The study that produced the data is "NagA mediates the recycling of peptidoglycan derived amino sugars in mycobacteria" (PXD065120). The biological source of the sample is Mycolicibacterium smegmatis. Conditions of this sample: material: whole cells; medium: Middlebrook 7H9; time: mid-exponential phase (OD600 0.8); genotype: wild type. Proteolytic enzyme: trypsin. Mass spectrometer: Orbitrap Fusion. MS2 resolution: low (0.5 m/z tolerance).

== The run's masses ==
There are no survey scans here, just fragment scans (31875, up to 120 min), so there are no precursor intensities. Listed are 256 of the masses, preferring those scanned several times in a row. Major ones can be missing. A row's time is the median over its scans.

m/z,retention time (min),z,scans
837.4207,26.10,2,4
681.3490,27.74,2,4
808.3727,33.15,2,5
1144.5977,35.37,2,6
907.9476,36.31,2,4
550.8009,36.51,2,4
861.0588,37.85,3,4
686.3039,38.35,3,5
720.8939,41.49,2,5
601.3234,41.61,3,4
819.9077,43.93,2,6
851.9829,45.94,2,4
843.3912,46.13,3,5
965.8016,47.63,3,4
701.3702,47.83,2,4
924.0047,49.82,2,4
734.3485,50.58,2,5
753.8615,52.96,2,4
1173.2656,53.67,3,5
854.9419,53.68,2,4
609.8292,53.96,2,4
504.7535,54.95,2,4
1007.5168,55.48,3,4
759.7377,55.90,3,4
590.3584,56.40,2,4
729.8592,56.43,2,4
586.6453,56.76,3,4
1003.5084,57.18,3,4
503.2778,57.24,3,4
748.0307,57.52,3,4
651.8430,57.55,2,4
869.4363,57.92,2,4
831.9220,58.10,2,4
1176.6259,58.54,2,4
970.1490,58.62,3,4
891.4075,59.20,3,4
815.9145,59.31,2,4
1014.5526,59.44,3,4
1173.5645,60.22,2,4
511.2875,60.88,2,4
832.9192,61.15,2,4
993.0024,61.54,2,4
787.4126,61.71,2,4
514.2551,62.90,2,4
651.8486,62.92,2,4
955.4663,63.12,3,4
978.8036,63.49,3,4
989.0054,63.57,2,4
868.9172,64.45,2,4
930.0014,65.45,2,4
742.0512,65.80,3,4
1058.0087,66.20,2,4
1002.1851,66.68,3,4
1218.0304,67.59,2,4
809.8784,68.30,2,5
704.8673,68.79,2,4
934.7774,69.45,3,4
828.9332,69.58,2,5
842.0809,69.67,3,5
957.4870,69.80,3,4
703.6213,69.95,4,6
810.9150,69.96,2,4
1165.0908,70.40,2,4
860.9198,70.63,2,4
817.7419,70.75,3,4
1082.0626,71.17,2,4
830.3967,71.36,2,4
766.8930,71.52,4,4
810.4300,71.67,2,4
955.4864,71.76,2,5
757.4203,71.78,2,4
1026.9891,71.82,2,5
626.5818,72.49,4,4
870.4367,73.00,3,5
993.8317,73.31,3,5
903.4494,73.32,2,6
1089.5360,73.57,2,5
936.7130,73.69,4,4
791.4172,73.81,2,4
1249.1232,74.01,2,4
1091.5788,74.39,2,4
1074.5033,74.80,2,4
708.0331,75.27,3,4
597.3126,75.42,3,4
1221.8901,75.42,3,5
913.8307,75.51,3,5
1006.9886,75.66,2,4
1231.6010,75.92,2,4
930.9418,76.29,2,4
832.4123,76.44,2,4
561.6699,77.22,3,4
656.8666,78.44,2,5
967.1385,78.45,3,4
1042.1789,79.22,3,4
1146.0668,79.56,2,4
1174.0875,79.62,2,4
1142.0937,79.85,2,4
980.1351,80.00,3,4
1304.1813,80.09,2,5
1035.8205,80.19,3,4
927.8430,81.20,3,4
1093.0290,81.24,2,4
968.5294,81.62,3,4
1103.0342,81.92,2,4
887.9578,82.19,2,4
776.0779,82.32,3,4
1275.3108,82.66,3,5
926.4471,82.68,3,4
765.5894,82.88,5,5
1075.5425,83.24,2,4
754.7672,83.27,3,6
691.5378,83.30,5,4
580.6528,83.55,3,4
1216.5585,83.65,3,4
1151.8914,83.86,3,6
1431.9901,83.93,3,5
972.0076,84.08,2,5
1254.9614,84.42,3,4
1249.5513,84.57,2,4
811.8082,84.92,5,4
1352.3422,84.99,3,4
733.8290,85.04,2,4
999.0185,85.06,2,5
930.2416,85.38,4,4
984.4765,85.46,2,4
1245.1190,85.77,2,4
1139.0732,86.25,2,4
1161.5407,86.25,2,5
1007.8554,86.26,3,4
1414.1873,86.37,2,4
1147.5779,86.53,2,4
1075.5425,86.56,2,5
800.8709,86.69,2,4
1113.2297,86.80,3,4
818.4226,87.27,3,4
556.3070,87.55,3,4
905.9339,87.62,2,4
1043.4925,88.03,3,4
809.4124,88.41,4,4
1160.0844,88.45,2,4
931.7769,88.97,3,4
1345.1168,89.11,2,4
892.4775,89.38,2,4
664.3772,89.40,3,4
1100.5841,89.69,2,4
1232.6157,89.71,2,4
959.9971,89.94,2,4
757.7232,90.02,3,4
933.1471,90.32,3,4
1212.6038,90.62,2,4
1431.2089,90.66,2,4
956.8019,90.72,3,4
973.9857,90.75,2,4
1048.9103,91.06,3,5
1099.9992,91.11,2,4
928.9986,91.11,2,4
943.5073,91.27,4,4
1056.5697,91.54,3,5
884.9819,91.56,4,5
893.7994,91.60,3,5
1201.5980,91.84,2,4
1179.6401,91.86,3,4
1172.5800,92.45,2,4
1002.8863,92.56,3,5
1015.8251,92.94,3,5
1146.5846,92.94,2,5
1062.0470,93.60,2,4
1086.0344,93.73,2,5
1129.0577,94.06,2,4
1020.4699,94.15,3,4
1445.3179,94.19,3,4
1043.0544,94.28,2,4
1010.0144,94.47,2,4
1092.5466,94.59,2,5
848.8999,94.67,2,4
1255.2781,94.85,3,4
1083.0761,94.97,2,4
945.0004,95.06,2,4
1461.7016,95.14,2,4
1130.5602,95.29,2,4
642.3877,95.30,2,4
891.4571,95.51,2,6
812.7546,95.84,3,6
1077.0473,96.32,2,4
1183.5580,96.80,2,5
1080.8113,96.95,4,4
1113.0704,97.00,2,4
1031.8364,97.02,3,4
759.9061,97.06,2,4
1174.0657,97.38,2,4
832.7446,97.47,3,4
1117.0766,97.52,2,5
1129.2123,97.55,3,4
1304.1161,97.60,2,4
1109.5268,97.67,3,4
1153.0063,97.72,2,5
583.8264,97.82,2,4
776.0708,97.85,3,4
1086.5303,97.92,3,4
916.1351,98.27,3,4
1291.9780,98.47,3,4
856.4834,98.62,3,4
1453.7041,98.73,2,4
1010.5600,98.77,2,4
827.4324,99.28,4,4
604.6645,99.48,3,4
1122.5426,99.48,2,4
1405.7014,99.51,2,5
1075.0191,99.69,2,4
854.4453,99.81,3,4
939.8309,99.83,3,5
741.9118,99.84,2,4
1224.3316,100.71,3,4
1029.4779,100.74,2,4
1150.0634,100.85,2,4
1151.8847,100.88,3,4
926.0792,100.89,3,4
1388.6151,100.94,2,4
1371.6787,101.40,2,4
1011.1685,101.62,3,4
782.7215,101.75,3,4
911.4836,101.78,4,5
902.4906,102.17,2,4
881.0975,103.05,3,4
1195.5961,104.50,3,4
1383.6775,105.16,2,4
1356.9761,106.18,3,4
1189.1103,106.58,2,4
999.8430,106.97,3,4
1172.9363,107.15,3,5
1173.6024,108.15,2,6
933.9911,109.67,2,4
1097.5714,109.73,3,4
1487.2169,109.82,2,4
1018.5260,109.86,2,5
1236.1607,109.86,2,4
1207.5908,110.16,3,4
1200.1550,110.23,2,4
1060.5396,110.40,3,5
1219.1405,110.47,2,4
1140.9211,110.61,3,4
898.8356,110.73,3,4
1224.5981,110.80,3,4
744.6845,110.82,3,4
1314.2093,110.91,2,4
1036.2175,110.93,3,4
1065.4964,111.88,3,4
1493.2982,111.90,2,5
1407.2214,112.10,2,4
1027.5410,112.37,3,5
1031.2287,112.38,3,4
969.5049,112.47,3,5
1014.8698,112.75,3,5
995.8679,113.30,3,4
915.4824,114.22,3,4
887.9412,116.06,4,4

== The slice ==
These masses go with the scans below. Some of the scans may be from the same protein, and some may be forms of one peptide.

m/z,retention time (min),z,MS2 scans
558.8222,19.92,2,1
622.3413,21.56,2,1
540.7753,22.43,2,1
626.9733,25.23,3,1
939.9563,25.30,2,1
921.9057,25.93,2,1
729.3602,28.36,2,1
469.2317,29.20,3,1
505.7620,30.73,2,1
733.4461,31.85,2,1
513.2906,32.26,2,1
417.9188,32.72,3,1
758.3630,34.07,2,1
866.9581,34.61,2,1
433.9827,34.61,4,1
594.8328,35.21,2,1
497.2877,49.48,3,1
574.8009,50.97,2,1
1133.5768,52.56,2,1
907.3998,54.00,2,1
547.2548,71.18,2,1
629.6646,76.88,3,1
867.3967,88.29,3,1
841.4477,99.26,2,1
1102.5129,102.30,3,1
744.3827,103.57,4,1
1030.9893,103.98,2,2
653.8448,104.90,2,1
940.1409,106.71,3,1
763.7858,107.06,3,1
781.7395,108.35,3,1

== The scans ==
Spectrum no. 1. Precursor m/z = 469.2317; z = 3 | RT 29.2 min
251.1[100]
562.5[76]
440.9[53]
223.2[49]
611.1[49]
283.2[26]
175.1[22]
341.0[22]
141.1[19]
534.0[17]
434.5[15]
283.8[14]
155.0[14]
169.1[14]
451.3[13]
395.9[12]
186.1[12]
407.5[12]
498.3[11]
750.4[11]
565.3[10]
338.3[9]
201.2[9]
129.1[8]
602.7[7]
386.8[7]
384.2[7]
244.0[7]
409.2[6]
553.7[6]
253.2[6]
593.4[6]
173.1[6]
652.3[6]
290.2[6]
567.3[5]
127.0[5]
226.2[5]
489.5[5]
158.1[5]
Assignment: ANPGADISDAYRR [99%]
Protein: Dephospho-CoA kinase (coaE, A4ZHS9)
Explained peaks: 175.1 (y1) | 565.3 (y4) | 341.0 (y5^2) | 384.2 (y6^2) | 440.9 (y7^2) | 498.3 (y8^2) | 534.0 (y9^2) | 562.5 (y10^2) | 611.1 (y11^2) | 407.5 (y11^3) | 186.1 (b2) | 283.2 (b3) | 750.4 (y6-NH3) | 169.1 (b2-NH3)

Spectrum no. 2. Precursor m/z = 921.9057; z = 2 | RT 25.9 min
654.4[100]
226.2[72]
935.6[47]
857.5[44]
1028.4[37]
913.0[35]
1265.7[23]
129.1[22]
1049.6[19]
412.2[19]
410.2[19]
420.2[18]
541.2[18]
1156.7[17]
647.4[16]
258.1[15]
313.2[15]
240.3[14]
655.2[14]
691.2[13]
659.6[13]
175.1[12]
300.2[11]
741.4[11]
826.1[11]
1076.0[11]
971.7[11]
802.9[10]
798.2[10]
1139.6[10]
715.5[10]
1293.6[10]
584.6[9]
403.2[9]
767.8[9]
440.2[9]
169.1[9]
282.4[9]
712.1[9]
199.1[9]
Assignment: EQYEHQGNPYYSTAR [99%]
Protein: Carboxyl transferase domain protein (MSMEG_4717, A0R1D9)
Explained peaks: 175.1 (y1) | 857.5 (y7) | 1028.4 (y9) | 1156.7 (y10) | 1293.6 (y11) | 647.4 (y11^2) | 712.1 (y12^2) | 258.1 (b2) | 420.2 (y7-H2O^2) | 1139.6 (y10-NH3) | 403.2 (b3-H2O) | 798.2 (b6-NH3) | 913.0 (parent-H2O^2)

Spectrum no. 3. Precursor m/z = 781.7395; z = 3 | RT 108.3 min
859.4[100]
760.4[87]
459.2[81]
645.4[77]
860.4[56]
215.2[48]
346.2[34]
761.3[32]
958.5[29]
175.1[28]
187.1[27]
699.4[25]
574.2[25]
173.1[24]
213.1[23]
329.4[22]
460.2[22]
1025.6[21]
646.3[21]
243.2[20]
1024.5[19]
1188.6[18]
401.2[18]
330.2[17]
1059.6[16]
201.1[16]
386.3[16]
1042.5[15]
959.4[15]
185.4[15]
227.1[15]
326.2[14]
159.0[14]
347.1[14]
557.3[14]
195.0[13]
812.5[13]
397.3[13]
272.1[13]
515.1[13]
Assignment: LTDQGLALETIETVVDADIGNR [99%]
Protein: SEC-C motif domain protein (MSMEI_1247, I7FFT2)
Explained peaks: 175.1 (y1) | 346.2 (y3) | 459.2 (y4) | 574.2 (y5) | 645.4 (y6) | 760.4 (y7) | 859.4 (y8) | 958.5 (y9) | 1059.6 (y10) | 1188.6 (y11) | 215.2 (b2) | 515.1 (b5) | 699.4 (b7) | 812.5 (b8) | 272.1 (y2-NH3) | 557.3 (y5-NH3) | 1024.5 (b10-H2O) | 1025.6 (b10-NH3) | 187.1 (a2) | 1042.5 (b10 or y10-NH3) | 460.2 (y4+i) | 646.3 (y6+i) | 761.3 (y7+i) | 860.4 (y8+i) | 959.4 (y9+i)

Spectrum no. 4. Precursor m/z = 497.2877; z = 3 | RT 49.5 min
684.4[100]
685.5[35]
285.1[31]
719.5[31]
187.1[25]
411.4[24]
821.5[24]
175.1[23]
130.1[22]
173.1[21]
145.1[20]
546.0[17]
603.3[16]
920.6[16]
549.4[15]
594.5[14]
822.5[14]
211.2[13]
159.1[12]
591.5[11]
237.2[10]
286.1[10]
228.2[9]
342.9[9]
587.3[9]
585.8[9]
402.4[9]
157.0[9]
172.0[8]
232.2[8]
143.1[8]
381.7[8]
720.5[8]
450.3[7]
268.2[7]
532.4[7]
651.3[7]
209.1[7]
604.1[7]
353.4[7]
Assignment: ATLNGIVHPLVAER [99%]
Protein: Dephospho-CoA kinase (coaE, A4ZHS9)
Explained peaks: 175.1 (y1) | 587.3 (y5) | 684.4 (y6) | 342.9 (y6^2) | 821.5 (y7) | 411.4 (y7^2) | 920.6 (y8) | 546.0 (y10^2) | 603.3 (y11^2) | 173.1 (b2) | 157.0 (y1-H2O) | 268.2 (b3-H2O) | 549.4 (b11-H2O^2) | 145.1 (a2) | 402.4 (y7-H2O^2 or y11^3) | 685.5 (y6+i) | 822.5 (y7+i)

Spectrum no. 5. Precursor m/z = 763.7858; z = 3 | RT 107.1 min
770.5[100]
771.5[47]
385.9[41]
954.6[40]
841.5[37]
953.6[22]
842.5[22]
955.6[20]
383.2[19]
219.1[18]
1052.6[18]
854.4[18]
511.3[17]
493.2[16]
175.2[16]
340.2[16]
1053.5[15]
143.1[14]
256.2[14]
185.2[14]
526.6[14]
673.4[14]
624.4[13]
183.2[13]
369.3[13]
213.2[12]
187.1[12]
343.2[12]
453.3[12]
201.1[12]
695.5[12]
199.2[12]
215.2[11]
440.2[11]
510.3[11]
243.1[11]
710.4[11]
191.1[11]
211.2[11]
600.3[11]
Assignment: GIPLELAGESGVVLLAPGTLAALK [60%]
Protein: SEC-C motif domain protein (MSMEI_1247, I7FFT2), if the peptide is right
Explained peaks: 673.4 (y7) | 770.5 (y8) | 385.9 (y8^2) | 841.5 (y9) | 954.6 (y10) | 510.3 (b5) | 243.1 (y2-NH3) | 143.1 (a2) | 771.5 (y8+i) | 842.5 (y9+i) | 955.6 (y10+i)

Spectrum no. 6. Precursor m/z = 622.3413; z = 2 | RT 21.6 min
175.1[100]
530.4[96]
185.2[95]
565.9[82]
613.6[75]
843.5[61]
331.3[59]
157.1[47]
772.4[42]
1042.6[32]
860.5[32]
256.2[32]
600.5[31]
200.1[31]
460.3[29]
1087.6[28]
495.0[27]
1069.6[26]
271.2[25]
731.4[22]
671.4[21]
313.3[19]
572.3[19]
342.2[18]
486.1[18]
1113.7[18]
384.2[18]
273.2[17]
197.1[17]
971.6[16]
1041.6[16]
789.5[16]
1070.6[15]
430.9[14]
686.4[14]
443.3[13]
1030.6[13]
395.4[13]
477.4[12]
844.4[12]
Assignment: IAAQATVEERR [99%]
Protein: Dephospho-CoA kinase (coaE, A4ZHS9)
Explained peaks: 175.1 (y1) | 331.3 (y2) | 460.3 (y3) | 789.5 (y6) | 395.4 (y6^2) | 860.5 (y7) | 430.9 (y7^2) | 495.0 (y8^2) | 530.4 (y9^2) | 565.9 (y10^2) | 185.2 (b2) | 256.2 (b3) | 384.2 (b4) | 1069.6 (b10) | 313.3 (y2-H2O) | 443.3 (y3-NH3) | 572.3 (y4-NH3) | 671.4 (y5-NH3) | 772.4 (y6-NH3) | 843.5 (y7-NH3) | 971.6 (y8-NH3) | 1041.6 (y9-H2O) | 1042.6 (y9-NH3) | 1113.7 (y10-NH3) | 157.1 (a2 or y1-H2O) | 613.6 (parent-H2O^2) | 844.4 (y7-NH3+i) | 1070.6 (b10+i)

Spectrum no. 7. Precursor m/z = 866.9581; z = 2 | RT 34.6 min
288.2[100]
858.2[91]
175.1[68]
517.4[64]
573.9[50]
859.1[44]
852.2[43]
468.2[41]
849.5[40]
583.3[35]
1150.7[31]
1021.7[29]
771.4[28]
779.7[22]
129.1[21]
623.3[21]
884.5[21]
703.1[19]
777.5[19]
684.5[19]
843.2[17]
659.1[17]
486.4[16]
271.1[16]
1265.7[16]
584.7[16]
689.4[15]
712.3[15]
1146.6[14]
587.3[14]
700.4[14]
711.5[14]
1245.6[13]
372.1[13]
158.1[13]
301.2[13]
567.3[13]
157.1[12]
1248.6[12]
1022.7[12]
Assignment: SSHRDEHLALVAELR [99%]
Protein: Carboxyl transferase domain protein (MSMEG_4717, A0R1D9)
Explained peaks: 288.2 (y2) | 587.3 (y5) | 700.4 (y6) | 771.4 (y7) | 884.5 (y8) | 1021.7 (y9) | 1150.7 (y10) | 1265.7 (y11) | 711.5 (y12^2) | 468.2 (b4) | 583.3 (b5) | 712.3 (b6) | 849.5 (b7) | 517.4 (b9^2) | 1146.6 (b10) | 573.9 (b10^2) | 1245.6 (b11) | 623.3 (b11^2) | 659.1 (b12^2) | 271.1 (y2-NH3) | 1248.6 (y11-NH3) | 157.1 (b2-H2O) | 158.1 (y1-NH3 or b2-NH3) | 175.1 (y1 or b2) | 858.2 (parent-H2O^2) | 1022.7 (y9+i)

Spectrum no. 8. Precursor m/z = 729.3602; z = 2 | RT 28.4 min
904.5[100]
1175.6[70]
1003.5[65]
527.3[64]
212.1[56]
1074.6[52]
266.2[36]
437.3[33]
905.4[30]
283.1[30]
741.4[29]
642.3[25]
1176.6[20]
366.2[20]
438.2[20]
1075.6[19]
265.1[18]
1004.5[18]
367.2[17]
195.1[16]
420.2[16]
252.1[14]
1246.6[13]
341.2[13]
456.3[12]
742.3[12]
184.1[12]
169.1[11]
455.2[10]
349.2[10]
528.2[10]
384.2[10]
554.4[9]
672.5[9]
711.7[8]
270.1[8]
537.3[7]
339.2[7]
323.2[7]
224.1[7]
Assignment: NPATAVYVDAGHSR [99%]
Protein: Glucanase (celA, I7GG38)
Explained peaks: 456.3 (y4) | 527.3 (y5) | 642.3 (y6) | 741.4 (y7) | 904.5 (y8) | 1003.5 (y9) | 1074.6 (y10) | 1175.6 (y11) | 1246.6 (y12) | 672.5 (y13^2) | 212.1 (b2) | 283.1 (b3) | 384.2 (b4) | 455.2 (b5) | 554.4 (b6) | 195.1 (b2-NH3) | 265.1 (b3-H2O) | 266.2 (b3-NH3) | 366.2 (b4-H2O) | 437.3 (b5-H2O) | 537.3 (b6-NH3) | 184.1 (a2) | 528.2 (y5+i) | 742.3 (y7+i) | 905.4 (y8+i) | 1004.5 (y9+i) | 1075.6 (y10+i) | 1176.6 (y11+i)

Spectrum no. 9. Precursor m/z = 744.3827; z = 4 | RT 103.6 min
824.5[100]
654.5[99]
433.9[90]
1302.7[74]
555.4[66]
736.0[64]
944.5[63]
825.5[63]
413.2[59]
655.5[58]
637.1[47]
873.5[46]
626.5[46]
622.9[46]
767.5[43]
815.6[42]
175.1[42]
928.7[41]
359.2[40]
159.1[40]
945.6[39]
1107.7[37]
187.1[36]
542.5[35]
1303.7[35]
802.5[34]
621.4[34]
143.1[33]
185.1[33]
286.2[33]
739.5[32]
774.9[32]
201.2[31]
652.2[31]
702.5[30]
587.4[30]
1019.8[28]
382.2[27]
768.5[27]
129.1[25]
Assignment: RSTPLVLGIGDGEMFVGSDVAAFIEHTR [99%]
Protein: Glutamine--fructose-6-phosphate aminotransferase [isomerizing] (glmS, O68956)
Explained peaks: 175.1 (y1) | 413.2 (y3) | 802.5 (y6) | 873.5 (y7) | 944.5 (y8) | 1302.7 (y12) | 774.9 (y14^2) | 622.9 (y17^3) | 1019.8 (y19^2) | 555.4 (b5) | 654.5 (b6) | 767.5 (b7) | 824.5 (b8) | 129.1 (a1) | 768.5 (b7+i) | 825.5 (b8+i) | 945.6 (y8+i) | 1303.7 (y12+i)

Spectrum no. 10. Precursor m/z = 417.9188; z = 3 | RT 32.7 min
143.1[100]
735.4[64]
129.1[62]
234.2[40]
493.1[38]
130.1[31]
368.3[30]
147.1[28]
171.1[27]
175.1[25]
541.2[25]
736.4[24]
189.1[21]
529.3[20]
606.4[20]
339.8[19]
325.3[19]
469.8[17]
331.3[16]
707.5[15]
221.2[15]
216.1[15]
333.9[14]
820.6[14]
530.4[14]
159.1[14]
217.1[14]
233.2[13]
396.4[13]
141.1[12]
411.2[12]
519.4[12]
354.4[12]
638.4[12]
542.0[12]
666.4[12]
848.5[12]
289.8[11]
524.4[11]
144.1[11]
Assignment: AVPARPALELSK [90%]
Protein: GCN5-related N-acetyltransferase (MSMEI_2720, I7FKA4)
Explained peaks: 147.1 (y1) | 234.2 (y2) | 493.1 (y9^2) | 541.2 (y10^2) | 171.1 (b2) | 129.1 (y1-H2O) | 216.1 (y2-H2O) | 143.1 (a2)

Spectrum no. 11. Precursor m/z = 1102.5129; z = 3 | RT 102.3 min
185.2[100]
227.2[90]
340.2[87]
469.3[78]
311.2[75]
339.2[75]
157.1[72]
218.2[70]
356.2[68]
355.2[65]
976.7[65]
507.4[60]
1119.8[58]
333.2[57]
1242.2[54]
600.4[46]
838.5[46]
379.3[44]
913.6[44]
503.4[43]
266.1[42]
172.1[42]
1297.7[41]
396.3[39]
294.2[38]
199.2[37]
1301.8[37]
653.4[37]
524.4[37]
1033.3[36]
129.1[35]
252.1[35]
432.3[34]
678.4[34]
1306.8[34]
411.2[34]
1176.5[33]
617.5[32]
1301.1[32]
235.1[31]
Assignment: GNPSPELEMIANTPHAYWMDNVSTFAVDAK [90%]
Protein: Glucanase (celA, I7GG38)
Explained peaks: 218.2 (y2) | 333.2 (y3) | 432.3 (y4) | 503.4 (y5) | 838.5 (y8) | 1297.7 (y12) | 976.7 (y17^2) | 1119.8 (y20^2) | 172.1 (b2) | 356.2 (b4) | 129.1 (y1-H2O) | 252.1 (b3-NH3 or y5^2)

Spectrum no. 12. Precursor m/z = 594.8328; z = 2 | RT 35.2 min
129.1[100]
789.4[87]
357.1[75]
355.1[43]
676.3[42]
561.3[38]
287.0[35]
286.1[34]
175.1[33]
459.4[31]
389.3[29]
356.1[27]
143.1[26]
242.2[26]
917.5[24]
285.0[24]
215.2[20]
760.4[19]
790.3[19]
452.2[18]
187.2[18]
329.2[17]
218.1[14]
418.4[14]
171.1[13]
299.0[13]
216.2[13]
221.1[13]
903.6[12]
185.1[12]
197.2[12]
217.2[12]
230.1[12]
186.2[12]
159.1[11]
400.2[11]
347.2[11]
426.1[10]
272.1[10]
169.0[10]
Assignment: ASLKLDGDTLR [99%]
Protein: SEC-C motif domain protein (MSMEI_1247, I7FFT2)
Explained peaks: 175.1 (y1) | 389.3 (y3) | 561.3 (y5) | 676.3 (y6) | 789.4 (y7) | 917.5 (y8) | 459.4 (y8^2) | 159.1 (b2) | 272.1 (b3) | 400.2 (b4) | 790.3 (y7+i)

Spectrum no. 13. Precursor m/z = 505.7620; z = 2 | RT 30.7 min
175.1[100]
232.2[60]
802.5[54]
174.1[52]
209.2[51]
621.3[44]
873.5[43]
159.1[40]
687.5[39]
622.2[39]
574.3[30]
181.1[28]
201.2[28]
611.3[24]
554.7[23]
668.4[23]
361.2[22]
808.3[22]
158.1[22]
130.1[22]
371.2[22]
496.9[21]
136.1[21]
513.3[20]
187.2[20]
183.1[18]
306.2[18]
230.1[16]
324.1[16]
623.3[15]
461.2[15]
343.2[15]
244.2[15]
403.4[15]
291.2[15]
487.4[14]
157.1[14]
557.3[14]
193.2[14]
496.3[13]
Assignment: HADIWAAAR [99%]
Protein: Steroid C26-monooxygenase (cyp130, I7FJ56)
Explained peaks: 175.1 (y1) | 574.3 (y5) | 687.5 (y6) | 802.5 (y7) | 873.5 (y8) | 209.2 (b2) | 324.1 (b3) | 157.1 (y1-H2O) | 158.1 (y1-NH3) | 557.3 (y5-NH3) | 306.2 (b3-H2O) | 181.1 (a2) | 496.9 (parent-H2O^2) | 159.1 (imm W)

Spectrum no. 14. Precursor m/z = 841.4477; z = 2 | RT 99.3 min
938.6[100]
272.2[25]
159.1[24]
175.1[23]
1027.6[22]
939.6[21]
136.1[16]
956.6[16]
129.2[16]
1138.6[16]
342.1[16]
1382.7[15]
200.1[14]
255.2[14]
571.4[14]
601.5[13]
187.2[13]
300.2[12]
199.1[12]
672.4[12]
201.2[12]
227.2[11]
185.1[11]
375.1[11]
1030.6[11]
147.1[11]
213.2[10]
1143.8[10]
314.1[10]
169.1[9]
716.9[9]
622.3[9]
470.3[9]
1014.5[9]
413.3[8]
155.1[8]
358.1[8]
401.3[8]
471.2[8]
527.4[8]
Assignment: WLDESIPALNGLTPR [90%]
Protein: SEC-C motif domain protein (MSMEI_1247, I7FFT2)
Explained peaks: 175.1 (y1) | 938.6 (y9) | 1138.6 (y11) | 1382.7 (y13) | 300.2 (b2) | 255.2 (y2-NH3) | 272.2 (y2 or a2) | 939.6 (y9+i)

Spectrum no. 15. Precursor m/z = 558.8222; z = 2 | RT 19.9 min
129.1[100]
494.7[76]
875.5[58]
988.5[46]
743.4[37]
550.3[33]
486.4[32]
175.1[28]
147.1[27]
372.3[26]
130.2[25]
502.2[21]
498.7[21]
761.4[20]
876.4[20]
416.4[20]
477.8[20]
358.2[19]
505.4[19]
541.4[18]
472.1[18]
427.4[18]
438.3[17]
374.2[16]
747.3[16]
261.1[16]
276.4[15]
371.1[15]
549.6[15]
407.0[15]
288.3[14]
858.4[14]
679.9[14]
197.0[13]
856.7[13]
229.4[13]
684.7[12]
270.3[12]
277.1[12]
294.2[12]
Assignment: KLNSEELRK [99%]
Protein: HBHA-like protein (MSMEG_0919, Q3I5Q7)
Explained peaks: 147.1 (y1) | 416.4 (y3) | 761.4 (y6) | 875.5 (y7) | 438.3 (y7^2) | 988.5 (y8) | 494.7 (y8^2) | 129.1 (y1-H2O) | 876.4 (y7+i)

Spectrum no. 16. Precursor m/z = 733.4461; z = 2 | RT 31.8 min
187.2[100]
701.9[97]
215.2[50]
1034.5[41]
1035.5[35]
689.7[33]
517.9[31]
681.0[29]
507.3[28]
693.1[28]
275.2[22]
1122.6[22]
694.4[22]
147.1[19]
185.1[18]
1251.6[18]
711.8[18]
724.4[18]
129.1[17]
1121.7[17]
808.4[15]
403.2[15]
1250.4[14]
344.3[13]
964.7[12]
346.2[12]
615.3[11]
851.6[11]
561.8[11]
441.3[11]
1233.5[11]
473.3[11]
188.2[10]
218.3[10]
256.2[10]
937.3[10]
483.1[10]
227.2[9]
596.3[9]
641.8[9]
Assignment: IAAATRPAVIVGAGAK [99%]
Protein: Thiamine pyrophosphate enzyme-like TPP binding protein (MSMEI_5442, I7FSS5)
Explained peaks: 147.1 (y1) | 275.2 (y3) | 346.2 (y4) | 403.2 (y5) | 615.3 (y7) | 185.1 (b2) | 256.2 (b3) | 851.6 (b9) | 964.7 (b10) | 129.1 (y1-H2O) | 1121.7 (y12-H2O) | 1122.6 (y12-NH3)

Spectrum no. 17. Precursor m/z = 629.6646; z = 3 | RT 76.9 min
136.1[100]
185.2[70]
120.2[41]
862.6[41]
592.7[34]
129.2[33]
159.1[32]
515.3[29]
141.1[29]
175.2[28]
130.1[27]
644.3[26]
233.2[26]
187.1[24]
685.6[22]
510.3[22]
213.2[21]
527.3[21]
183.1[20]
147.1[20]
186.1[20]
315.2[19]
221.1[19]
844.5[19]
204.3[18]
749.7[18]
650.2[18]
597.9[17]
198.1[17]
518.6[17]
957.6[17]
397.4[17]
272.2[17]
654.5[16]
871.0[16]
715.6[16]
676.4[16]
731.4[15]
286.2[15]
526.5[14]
Assignment: YGMNITHILLNNGELGK [99%]
Protein: Thiamine pyrophosphate enzyme-like TPP binding protein (MSMEI_5442, I7FSS5)
Explained peaks: 147.1 (y1) | 204.3 (y2) | 159.1 (y3^2) | 731.4 (y7) | 844.5 (y8) | 957.6 (y9) | 862.6 (y16^2) | 221.1 (b2) | 871.0 (b16^2) | 129.2 (y1-H2O) | 187.1 (y2-NH3) | 136.1 (imm Y)

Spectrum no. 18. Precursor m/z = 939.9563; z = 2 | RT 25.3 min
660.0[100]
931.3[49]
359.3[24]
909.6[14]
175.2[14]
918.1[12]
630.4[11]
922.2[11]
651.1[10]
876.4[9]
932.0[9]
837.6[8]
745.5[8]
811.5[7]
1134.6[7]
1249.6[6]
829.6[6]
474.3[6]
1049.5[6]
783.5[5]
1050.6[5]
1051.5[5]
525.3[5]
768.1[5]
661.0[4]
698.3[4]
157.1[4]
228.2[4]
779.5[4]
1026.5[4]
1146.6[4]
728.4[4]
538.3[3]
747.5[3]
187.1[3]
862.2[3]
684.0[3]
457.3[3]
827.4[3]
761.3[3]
Assignment: TSGVTDHLAHDDRDALR [99%]
Protein: Carboxyl transferase domain protein (MSMEG_4717, A0R1D9)
Explained peaks: 175.2 (y1) | 359.3 (y3) | 474.3 (y4) | 630.4 (y5) | 745.5 (y6) | 660.0 (y11^2) | 768.1 (y13^2) | 698.3 (b7) | 811.5 (b8) | 1134.6 (b11) | 1249.6 (b12) | 157.1 (y1-H2O) | 457.3 (y4-NH3) | 728.4 (y6-NH3) | 651.1 (y11-H2O^2) | 228.2 (b3-H2O) | 783.5 (a8) | 931.3 (parent-H2O^2)

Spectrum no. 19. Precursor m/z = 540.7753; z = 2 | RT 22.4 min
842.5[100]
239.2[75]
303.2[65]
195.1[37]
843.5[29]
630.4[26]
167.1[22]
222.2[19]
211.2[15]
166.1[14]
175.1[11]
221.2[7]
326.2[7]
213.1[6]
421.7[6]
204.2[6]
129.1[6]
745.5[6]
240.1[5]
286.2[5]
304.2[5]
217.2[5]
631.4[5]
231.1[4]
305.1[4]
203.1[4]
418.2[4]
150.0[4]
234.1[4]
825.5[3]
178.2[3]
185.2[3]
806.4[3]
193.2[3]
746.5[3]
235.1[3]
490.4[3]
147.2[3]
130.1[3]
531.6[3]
Assignment: THPDLVDQR [99%]
Protein: Thiamine pyrophosphate enzyme-like TPP binding protein (MSMEI_5442, I7FSS5)
Explained peaks: 175.1 (y1) | 303.2 (y2) | 418.2 (y3) | 630.4 (y5) | 745.5 (y6) | 842.5 (y7) | 421.7 (y7^2) | 490.4 (y8^2) | 239.2 (b2) | 286.2 (y2-NH3) | 825.5 (y7-NH3) | 221.2 (b2-H2O) | 222.2 (b2-NH3) | 211.2 (a2) | 631.4 (y5+i) | 746.5 (y6+i) | 843.5 (y7+i)

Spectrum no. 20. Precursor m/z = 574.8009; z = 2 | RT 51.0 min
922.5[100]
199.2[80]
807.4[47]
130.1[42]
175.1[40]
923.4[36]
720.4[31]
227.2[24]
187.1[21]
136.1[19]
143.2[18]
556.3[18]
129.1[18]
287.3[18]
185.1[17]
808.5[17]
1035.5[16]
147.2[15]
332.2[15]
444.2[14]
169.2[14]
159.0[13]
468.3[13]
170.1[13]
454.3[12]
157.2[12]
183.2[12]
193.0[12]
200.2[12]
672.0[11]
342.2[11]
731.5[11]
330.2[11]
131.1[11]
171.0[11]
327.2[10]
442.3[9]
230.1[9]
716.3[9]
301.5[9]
Assignment: LLDSFPATER [99%]
Protein: SEC-C motif domain protein (MSMEI_1247, I7FFT2)
Explained peaks: 175.1 (y1) | 287.3 (y5^2) | 720.4 (y6) | 807.4 (y7) | 922.5 (y8) | 1035.5 (y9) | 227.2 (b2) | 342.2 (b3) | 157.2 (y1-H2O) | 199.2 (a2) | 808.5 (y7+i) | 923.4 (y8+i)

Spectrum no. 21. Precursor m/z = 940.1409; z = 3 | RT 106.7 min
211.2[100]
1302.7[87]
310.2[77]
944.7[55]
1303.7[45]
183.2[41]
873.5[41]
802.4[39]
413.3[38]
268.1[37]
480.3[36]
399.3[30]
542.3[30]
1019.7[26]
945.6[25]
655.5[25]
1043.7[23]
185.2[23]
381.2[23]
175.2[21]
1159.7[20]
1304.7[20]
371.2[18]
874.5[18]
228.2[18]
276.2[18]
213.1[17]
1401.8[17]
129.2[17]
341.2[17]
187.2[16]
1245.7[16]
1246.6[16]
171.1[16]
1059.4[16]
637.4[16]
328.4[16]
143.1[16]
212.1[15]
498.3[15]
Relative to scan 9, the neutral mass is about 156.10 Da lighter. Recurring here: scan 9's y1, y3, y6, y7, y8, y12 and y19^2. Shifted by that mass: scan 9's b5 to 399.3 (b4 here), b6 to 498.3 (b5 here).
Assignment: STPLVLGIGDGEMFVGSDVAAFIEHTR [99%]
Protein: Glutamine--fructose-6-phosphate aminotransferase [isomerizing] (glmS, O68956)
Explained peaks: 175.2 (y1) | 276.2 (y2) | 413.3 (y3) | 542.3 (y4) | 655.5 (y5) | 328.4 (y5^2) | 802.4 (y6) | 873.5 (y7) | 944.7 (y8) | 1043.7 (y9) | 1245.7 (y11) | 1302.7 (y12) | 1401.8 (y13) | 1019.7 (y19^2) | 399.3 (b4) | 498.3 (b5) | 637.4 (y5-H2O) | 171.1 (b2-H2O) | 268.1 (b3-H2O) | 381.2 (b4-H2O) | 480.3 (b5-H2O) | 371.2 (a4) | 874.5 (y7+i) | 945.6 (y8+i) | 1303.7 (y12+i)

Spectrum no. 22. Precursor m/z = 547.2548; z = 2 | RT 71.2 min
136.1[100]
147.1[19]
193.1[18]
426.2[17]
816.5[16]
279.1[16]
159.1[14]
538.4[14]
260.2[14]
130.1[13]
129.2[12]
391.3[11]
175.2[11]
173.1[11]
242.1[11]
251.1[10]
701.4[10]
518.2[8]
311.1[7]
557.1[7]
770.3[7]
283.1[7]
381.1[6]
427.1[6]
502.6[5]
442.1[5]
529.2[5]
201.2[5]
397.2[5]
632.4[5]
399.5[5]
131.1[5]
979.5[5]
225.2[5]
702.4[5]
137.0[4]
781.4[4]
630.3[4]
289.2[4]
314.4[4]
Assignment: GGYDYFMLK [99%]
Protein: Glutamine--fructose-6-phosphate aminotransferase [isomerizing] (glmS, O68956)
Explained peaks: 147.1 (y1) | 260.2 (y2) | 391.3 (y3) | 701.4 (y5) | 816.5 (y6) | 979.5 (y7) | 129.2 (y1-H2O) | 130.1 (y1-NH3) | 242.1 (y2-H2O) | 136.1 (imm Y) | 702.4 (y5+i)

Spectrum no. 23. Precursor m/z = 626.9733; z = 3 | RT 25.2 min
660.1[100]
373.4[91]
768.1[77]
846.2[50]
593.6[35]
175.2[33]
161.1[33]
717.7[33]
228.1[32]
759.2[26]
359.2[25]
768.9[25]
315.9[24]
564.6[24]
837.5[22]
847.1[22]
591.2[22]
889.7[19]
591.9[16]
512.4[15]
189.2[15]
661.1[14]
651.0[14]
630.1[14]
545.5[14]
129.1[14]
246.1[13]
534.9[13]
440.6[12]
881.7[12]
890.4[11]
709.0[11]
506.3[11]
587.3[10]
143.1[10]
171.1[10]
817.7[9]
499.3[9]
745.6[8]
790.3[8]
The same neutral mass as scan 18, in a different charge state and at about the same time. Recurring here: scan 18's y1, y3, y6, y11^2 and y13^2.
Assignment: TSGVTDHLAHDDRDALR [99%]
Protein: Carboxyl transferase domain protein (MSMEG_4717, A0R1D9)
Explained peaks: 175.2 (y1) | 359.2 (y3) | 315.9 (y5^2) | 745.6 (y6) | 373.4 (y6^2) | 499.3 (y8^2) | 534.9 (y9^2) | 591.2 (y10^2) | 660.1 (y11^2) | 440.6 (y11^3) | 717.7 (y12^2) | 768.1 (y13^2) | 512.4 (y13^3) | 817.7 (y14^2) | 545.5 (y14^3) | 846.2 (y15^2) | 564.6 (y15^3) | 889.7 (y16^2) | 593.6 (y16^3) | 189.2 (b2) | 246.1 (b3) | 651.0 (y11-H2O^2) | 171.1 (b2-H2O) | 228.1 (b3-H2O) | 161.1 (a2)

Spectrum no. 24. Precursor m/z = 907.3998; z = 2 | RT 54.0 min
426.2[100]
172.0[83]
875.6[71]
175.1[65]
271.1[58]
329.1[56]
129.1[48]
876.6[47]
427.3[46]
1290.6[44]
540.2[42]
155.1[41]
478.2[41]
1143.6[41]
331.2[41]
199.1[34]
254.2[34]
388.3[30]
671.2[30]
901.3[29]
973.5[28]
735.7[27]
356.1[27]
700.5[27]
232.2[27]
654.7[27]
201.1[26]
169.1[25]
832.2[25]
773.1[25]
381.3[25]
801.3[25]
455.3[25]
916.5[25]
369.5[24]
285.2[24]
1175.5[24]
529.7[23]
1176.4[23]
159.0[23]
Assignment: NGVGPVDSDSWC[+57.0215]NPPGR [99%]
Protein: Glucanase (celA, I7GG38)
Explained peaks: 175.1 (y1) | 232.2 (y2) | 329.1 (y3) | 426.2 (y4) | 540.2 (y5) | 700.5 (y6) | 973.5 (y8) | 1175.5 (y10) | 1290.6 (y11) | 172.0 (b2) | 271.1 (b3) | 155.1 (b2-NH3) | 159.0 (imm W)

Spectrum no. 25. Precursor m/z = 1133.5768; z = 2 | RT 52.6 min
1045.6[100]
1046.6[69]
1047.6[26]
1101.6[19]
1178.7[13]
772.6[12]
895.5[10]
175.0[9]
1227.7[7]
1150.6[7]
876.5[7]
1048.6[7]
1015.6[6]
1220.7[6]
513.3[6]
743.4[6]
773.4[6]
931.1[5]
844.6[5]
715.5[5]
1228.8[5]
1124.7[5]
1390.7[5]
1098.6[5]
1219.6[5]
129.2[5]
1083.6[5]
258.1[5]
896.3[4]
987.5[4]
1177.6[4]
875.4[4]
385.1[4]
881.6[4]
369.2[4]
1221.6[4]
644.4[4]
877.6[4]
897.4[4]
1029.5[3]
Assignment: unassigned

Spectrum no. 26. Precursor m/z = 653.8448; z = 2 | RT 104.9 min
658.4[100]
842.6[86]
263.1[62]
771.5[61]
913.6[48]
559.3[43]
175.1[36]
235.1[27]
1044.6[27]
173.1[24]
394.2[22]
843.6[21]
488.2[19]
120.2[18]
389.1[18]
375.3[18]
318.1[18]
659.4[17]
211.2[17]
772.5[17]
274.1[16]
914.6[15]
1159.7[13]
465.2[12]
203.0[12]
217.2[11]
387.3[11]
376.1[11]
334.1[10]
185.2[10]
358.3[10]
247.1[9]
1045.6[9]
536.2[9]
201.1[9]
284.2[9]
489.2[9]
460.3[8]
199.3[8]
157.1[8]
Assignment: FDMAAIVALAER [99%]
Protein: Thiamine pyrophosphate enzyme-like TPP binding protein (MSMEI_5442, I7FSS5)
Explained peaks: 175.1 (y1) | 375.3 (y3) | 488.2 (y4) | 559.3 (y5) | 658.4 (y6) | 771.5 (y7) | 842.6 (y8) | 913.6 (y9) | 1044.6 (y10) | 1159.7 (y11) | 263.1 (b2) | 394.2 (b3) | 465.2 (b4) | 536.2 (b5) | 157.1 (y1-H2O) | 358.3 (y3-NH3) | 235.1 (a2) | 489.2 (y4+i) | 659.4 (y6+i) | 772.5 (y7+i) | 843.6 (y8+i) | 1045.6 (y10+i)

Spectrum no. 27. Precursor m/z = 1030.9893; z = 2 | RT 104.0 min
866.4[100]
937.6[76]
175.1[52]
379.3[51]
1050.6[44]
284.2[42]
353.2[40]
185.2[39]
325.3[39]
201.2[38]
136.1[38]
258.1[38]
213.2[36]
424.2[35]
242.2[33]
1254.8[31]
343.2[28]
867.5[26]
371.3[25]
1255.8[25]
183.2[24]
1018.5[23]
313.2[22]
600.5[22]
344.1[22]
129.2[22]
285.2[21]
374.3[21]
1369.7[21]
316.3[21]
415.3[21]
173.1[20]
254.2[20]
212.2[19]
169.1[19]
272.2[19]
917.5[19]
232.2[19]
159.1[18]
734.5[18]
Assignment: EAGLAYSDGFIAPAGFDFGR [99%]
Protein: SEC-C motif domain protein (MSMEI_1247, I7FFT2)
Explained peaks: 175.1 (y1) | 232.2 (y2) | 379.3 (y3) | 866.4 (y8) | 937.6 (y9) | 1050.6 (y10) | 1254.8 (y12) | 1369.7 (y13) | 201.2 (b2) | 258.1 (b3) | 371.3 (b4) | 183.2 (b2-H2O) | 424.2 (b5-H2O) | 173.1 (a2) | 136.1 (imm Y) | 867.5 (y8+i) | 1255.8 (y12+i)

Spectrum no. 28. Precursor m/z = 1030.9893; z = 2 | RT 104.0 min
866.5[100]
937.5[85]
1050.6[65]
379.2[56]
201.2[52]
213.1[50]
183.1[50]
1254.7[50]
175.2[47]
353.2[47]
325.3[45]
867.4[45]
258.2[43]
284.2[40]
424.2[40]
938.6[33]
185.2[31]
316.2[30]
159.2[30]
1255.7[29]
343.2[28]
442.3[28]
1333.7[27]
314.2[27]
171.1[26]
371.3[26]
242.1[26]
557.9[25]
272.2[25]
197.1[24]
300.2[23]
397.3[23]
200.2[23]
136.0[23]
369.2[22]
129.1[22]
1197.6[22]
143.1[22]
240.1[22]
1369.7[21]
Same precursor as scan 27 and at about the same time. Recurring here: that scan's b4, y1, y3, y8, y9, y10, y12 and y13.
Assignment: EAGLAYSDGFIAPAGFDFGR [99%]
Protein: SEC-C motif domain protein (MSMEI_1247, I7FFT2)
Explained peaks: 175.2 (y1) | 379.2 (y3) | 866.5 (y8) | 937.5 (y9) | 1050.6 (y10) | 1197.6 (y11) | 1254.7 (y12) | 1369.7 (y13) | 201.2 (b2) | 258.2 (b3) | 371.3 (b4) | 442.3 (b5) | 183.1 (b2-H2O) | 240.1 (b3-H2O) | 353.2 (b4-H2O) | 424.2 (b5-H2O) | 343.2 (a4) | 136.0 (imm Y) | 867.4 (y8+i) | 938.6 (y9+i) | 1255.7 (y12+i)

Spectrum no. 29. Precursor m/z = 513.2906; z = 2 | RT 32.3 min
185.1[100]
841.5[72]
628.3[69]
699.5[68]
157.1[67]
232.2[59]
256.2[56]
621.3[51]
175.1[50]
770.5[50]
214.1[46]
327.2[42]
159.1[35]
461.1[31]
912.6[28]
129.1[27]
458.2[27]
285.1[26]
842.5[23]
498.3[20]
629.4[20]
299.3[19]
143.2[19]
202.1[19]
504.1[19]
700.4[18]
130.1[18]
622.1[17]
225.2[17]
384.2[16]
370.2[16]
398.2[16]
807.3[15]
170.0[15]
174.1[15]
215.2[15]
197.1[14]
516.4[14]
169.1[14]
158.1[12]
Assignment: LAAAALGGPER [99%]
Protein: Carboxyl transferase domain protein (MSMEG_4717, A0R1D9)
Explained peaks: 175.1 (y1) | 458.2 (y4) | 628.3 (y6) | 699.5 (y7) | 770.5 (y8) | 841.5 (y9) | 912.6 (y10) | 185.1 (b2) | 256.2 (b3) | 327.2 (b4) | 398.2 (b5) | 384.2 (y3-NH3) | 498.3 (y5-NH3) | 299.3 (a4) | 157.1 (a2 or y1-H2O) | 629.4 (y6+i) | 700.4 (y7+i) | 842.5 (y9+i)

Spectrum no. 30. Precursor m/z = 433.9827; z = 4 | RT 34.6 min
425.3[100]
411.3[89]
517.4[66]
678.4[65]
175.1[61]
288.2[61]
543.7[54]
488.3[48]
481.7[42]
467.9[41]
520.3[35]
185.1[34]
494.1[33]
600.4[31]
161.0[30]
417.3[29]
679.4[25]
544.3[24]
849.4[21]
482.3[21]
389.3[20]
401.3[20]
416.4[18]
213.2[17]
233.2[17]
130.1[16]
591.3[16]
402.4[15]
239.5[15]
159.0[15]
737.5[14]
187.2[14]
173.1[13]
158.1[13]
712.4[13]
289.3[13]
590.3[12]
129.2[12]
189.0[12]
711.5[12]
The same neutral mass as scan 7, in a different charge state and at about the same time. Shared peaks include scan 7's b6, b7, b9^2, y2 and y12^2.
Assignment: SSHRDEHLALVAELR [99%]
Protein: Carboxyl transferase domain protein (MSMEG_4717, A0R1D9)
Explained peaks: 288.2 (y2) | 417.3 (y3) | 488.3 (y4) | 711.5 (y12^2) | 712.4 (b6) | 849.4 (b7) | 425.3 (b7^2) | 481.7 (b8^2) | 517.4 (b9^2) | 158.1 (y1-NH3 or b2-NH3) | 175.1 (y1 or b2) | 520.3 (y13^3 or b14^3)

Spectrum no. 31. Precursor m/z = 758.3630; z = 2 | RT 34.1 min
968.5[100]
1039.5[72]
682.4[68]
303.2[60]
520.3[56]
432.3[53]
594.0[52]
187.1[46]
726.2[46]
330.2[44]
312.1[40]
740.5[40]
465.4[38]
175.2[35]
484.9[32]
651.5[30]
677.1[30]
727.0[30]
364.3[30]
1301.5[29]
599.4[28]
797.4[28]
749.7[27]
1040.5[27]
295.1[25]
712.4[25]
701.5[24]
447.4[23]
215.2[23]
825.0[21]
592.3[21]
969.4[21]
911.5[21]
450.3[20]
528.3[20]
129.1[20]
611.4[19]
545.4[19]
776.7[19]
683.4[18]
Assignment: ITDFAGNDHLEAGR [99%]
Protein: Glutamine--fructose-6-phosphate aminotransferase [isomerizing] (glmS, O68956)
Explained peaks: 175.2 (y1) | 303.2 (y3) | 432.3 (y4) | 545.4 (y5) | 682.4 (y6) | 797.4 (y7) | 911.5 (y8) | 968.5 (y9) | 484.9 (y9^2) | 1039.5 (y10) | 594.0 (y11^2) | 1301.5 (y12) | 651.5 (y12^2) | 215.2 (b2) | 330.2 (b3) | 528.3 (y5-NH3) | 447.4 (y8-H2O^2) | 312.1 (b3-H2O) | 187.1 (a2) | 520.3 (y10^2 or a5) | 749.7 (parent-H2O^2) | 683.4 (y6+i) | 969.4 (y9+i) | 1040.5 (y10+i)

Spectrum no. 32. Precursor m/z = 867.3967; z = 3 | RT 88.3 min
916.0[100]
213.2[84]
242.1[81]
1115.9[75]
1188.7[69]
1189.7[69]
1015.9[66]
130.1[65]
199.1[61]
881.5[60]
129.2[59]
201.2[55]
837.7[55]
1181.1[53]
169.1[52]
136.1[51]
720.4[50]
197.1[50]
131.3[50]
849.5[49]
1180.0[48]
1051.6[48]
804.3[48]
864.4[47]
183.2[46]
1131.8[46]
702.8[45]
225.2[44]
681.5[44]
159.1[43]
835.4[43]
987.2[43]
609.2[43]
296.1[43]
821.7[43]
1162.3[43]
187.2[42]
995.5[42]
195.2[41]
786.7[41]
Assignment: IQEEDDAMDDLHGHLFTVLMDR [90%]
Protein: Phosphate-specific transport system accessory protein PhoU (phoU, A0R4B7)
Explained peaks: 881.5 (y7) | 1131.8 (y9) | 1188.7 (y10) | 835.4 (y14^2) | 1115.9 (y19^2) | 1180.0 (y20^2) | 242.1 (b2) | 1162.3 (b10)

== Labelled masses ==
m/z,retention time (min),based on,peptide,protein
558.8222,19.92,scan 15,KLNSEELRK,HBHA-like protein (Q3I5Q7)
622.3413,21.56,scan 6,IAAQATVEERR,coaE
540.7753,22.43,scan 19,THPDLVDQR,Thiamine pyrophosphate enzyme-like TPP binding protein (I7FSS5)
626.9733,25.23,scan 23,TSGVTDHLAHDDRDALR,Carboxyl transferase domain protein (A0R1D9)
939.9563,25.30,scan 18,TSGVTDHLAHDDRDALR,Carboxyl transferase domain protein (A0R1D9)
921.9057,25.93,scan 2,EQYEHQGNPYYSTAR,Carboxyl transferase domain protein (A0R1D9)
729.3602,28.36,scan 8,NPATAVYVDAGHSR,celA
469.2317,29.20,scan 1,ANPGADISDAYRR,coaE
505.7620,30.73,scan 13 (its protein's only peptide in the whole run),HADIWAAAR,cyp130 (rests on one peptide)
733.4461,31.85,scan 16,IAAATRPAVIVGAGAK,Thiamine pyrophosphate enzyme-like TPP binding protein (I7FSS5)
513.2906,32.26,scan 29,LAAAALGGPER,Carboxyl transferase domain protein (A0R1D9)
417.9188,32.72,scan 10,AVPARPALELSK,GCN5-related N-acetyltransferase (I7FKA4)
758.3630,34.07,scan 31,ITDFAGNDHLEAGR,glmS
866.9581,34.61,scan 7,SSHRDEHLALVAELR,Carboxyl transferase domain protein (A0R1D9)
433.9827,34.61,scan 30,SSHRDEHLALVAELR,Carboxyl transferase domain protein (A0R1D9)
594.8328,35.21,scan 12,ASLKLDGDTLR,SEC-C motif domain protein (I7FFT2)
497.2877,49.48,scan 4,ATLNGIVHPLVAER,coaE
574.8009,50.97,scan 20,LLDSFPATER,SEC-C motif domain protein (I7FFT2)
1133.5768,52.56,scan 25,no label,-
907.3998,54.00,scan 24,NGVGPVDSDSWC[+57.0215]NPPGR,celA
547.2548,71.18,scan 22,GGYDYFMLK,glmS
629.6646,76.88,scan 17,YGMNITHILLNNGELGK,Thiamine pyrophosphate enzyme-like TPP binding protein (I7FSS5)
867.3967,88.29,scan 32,IQEEDDAMDDLHGHLFTVLMDR,phoU
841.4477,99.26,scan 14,WLDESIPALNGLTPR,SEC-C motif domain protein (I7FFT2)
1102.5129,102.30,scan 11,GNPSPELEMIANTPHAYWMDNVSTFAVDAK,celA
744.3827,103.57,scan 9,RSTPLVLGIGDGEMFVGSDVAAFIEHTR,glmS
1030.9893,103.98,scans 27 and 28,EAGLAYSDGFIAPAGFDFGR,SEC-C motif domain protein (I7FFT2)
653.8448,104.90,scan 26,FDMAAIVALAER,Thiamine pyrophosphate enzyme-like TPP binding protein (I7FSS5)
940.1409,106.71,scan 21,STPLVLGIGDGEMFVGSDVAAFIEHTR,glmS
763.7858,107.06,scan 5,GIPLELAGESGVVLLAPGTLAALK (uncertain),"SEC-C motif domain protein (I7FFT2), if the peptide is right"
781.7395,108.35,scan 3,LTDQGLALETIETVVDADIGNR,SEC-C motif domain protein (I7FFT2)

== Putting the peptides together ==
- Scans 1, 4 and 6: 3 peptides of Dephospho-CoA kinase (coaE, A4ZHS9). These scans cover residues 81-94, 156-166 and 351-363 of its 375 residues.
- Scans 2, 7, 18, 23, 29 and 30: 4 peptides of Carboxyl transferase domain protein (MSMEG_4717, A0R1D9). These scans cover residues 2-16, 19-29, 227-243 and 461-475 of its 513 residues.
- Scans 3, 12, 14, 20, 27 and 28: 5 peptides of SEC-C motif domain protein (MSMEI_1247, I7FFT2). These scans cover residues 157-178, 219-238, 673-683, 749-763 and 778-787 of its 801 residues. Scan 5 may belong here too.
- Scans 8, 11 and 24: 3 peptides of Glucanase (celA, I7GG38). These scans cover residues 68-97, 188-201 and 259-275 of its 329 residues.
- Scans 9, 21, 22 and 31: 4 peptides of Glutamine--fructose-6-phosphate aminotransferase [isomerizing] (glmS, O68956). These scans cover residues 186-213, 233-246 and 263-271 of its 628 residues.
- Scans 16, 17, 19 and 26: 4 peptides of Thiamine pyrophosphate enzyme-like TPP binding protein (MSMEI_5442, I7FSS5). These scans cover residues 315-342, 442-450 and 568-584 of its 651 residues.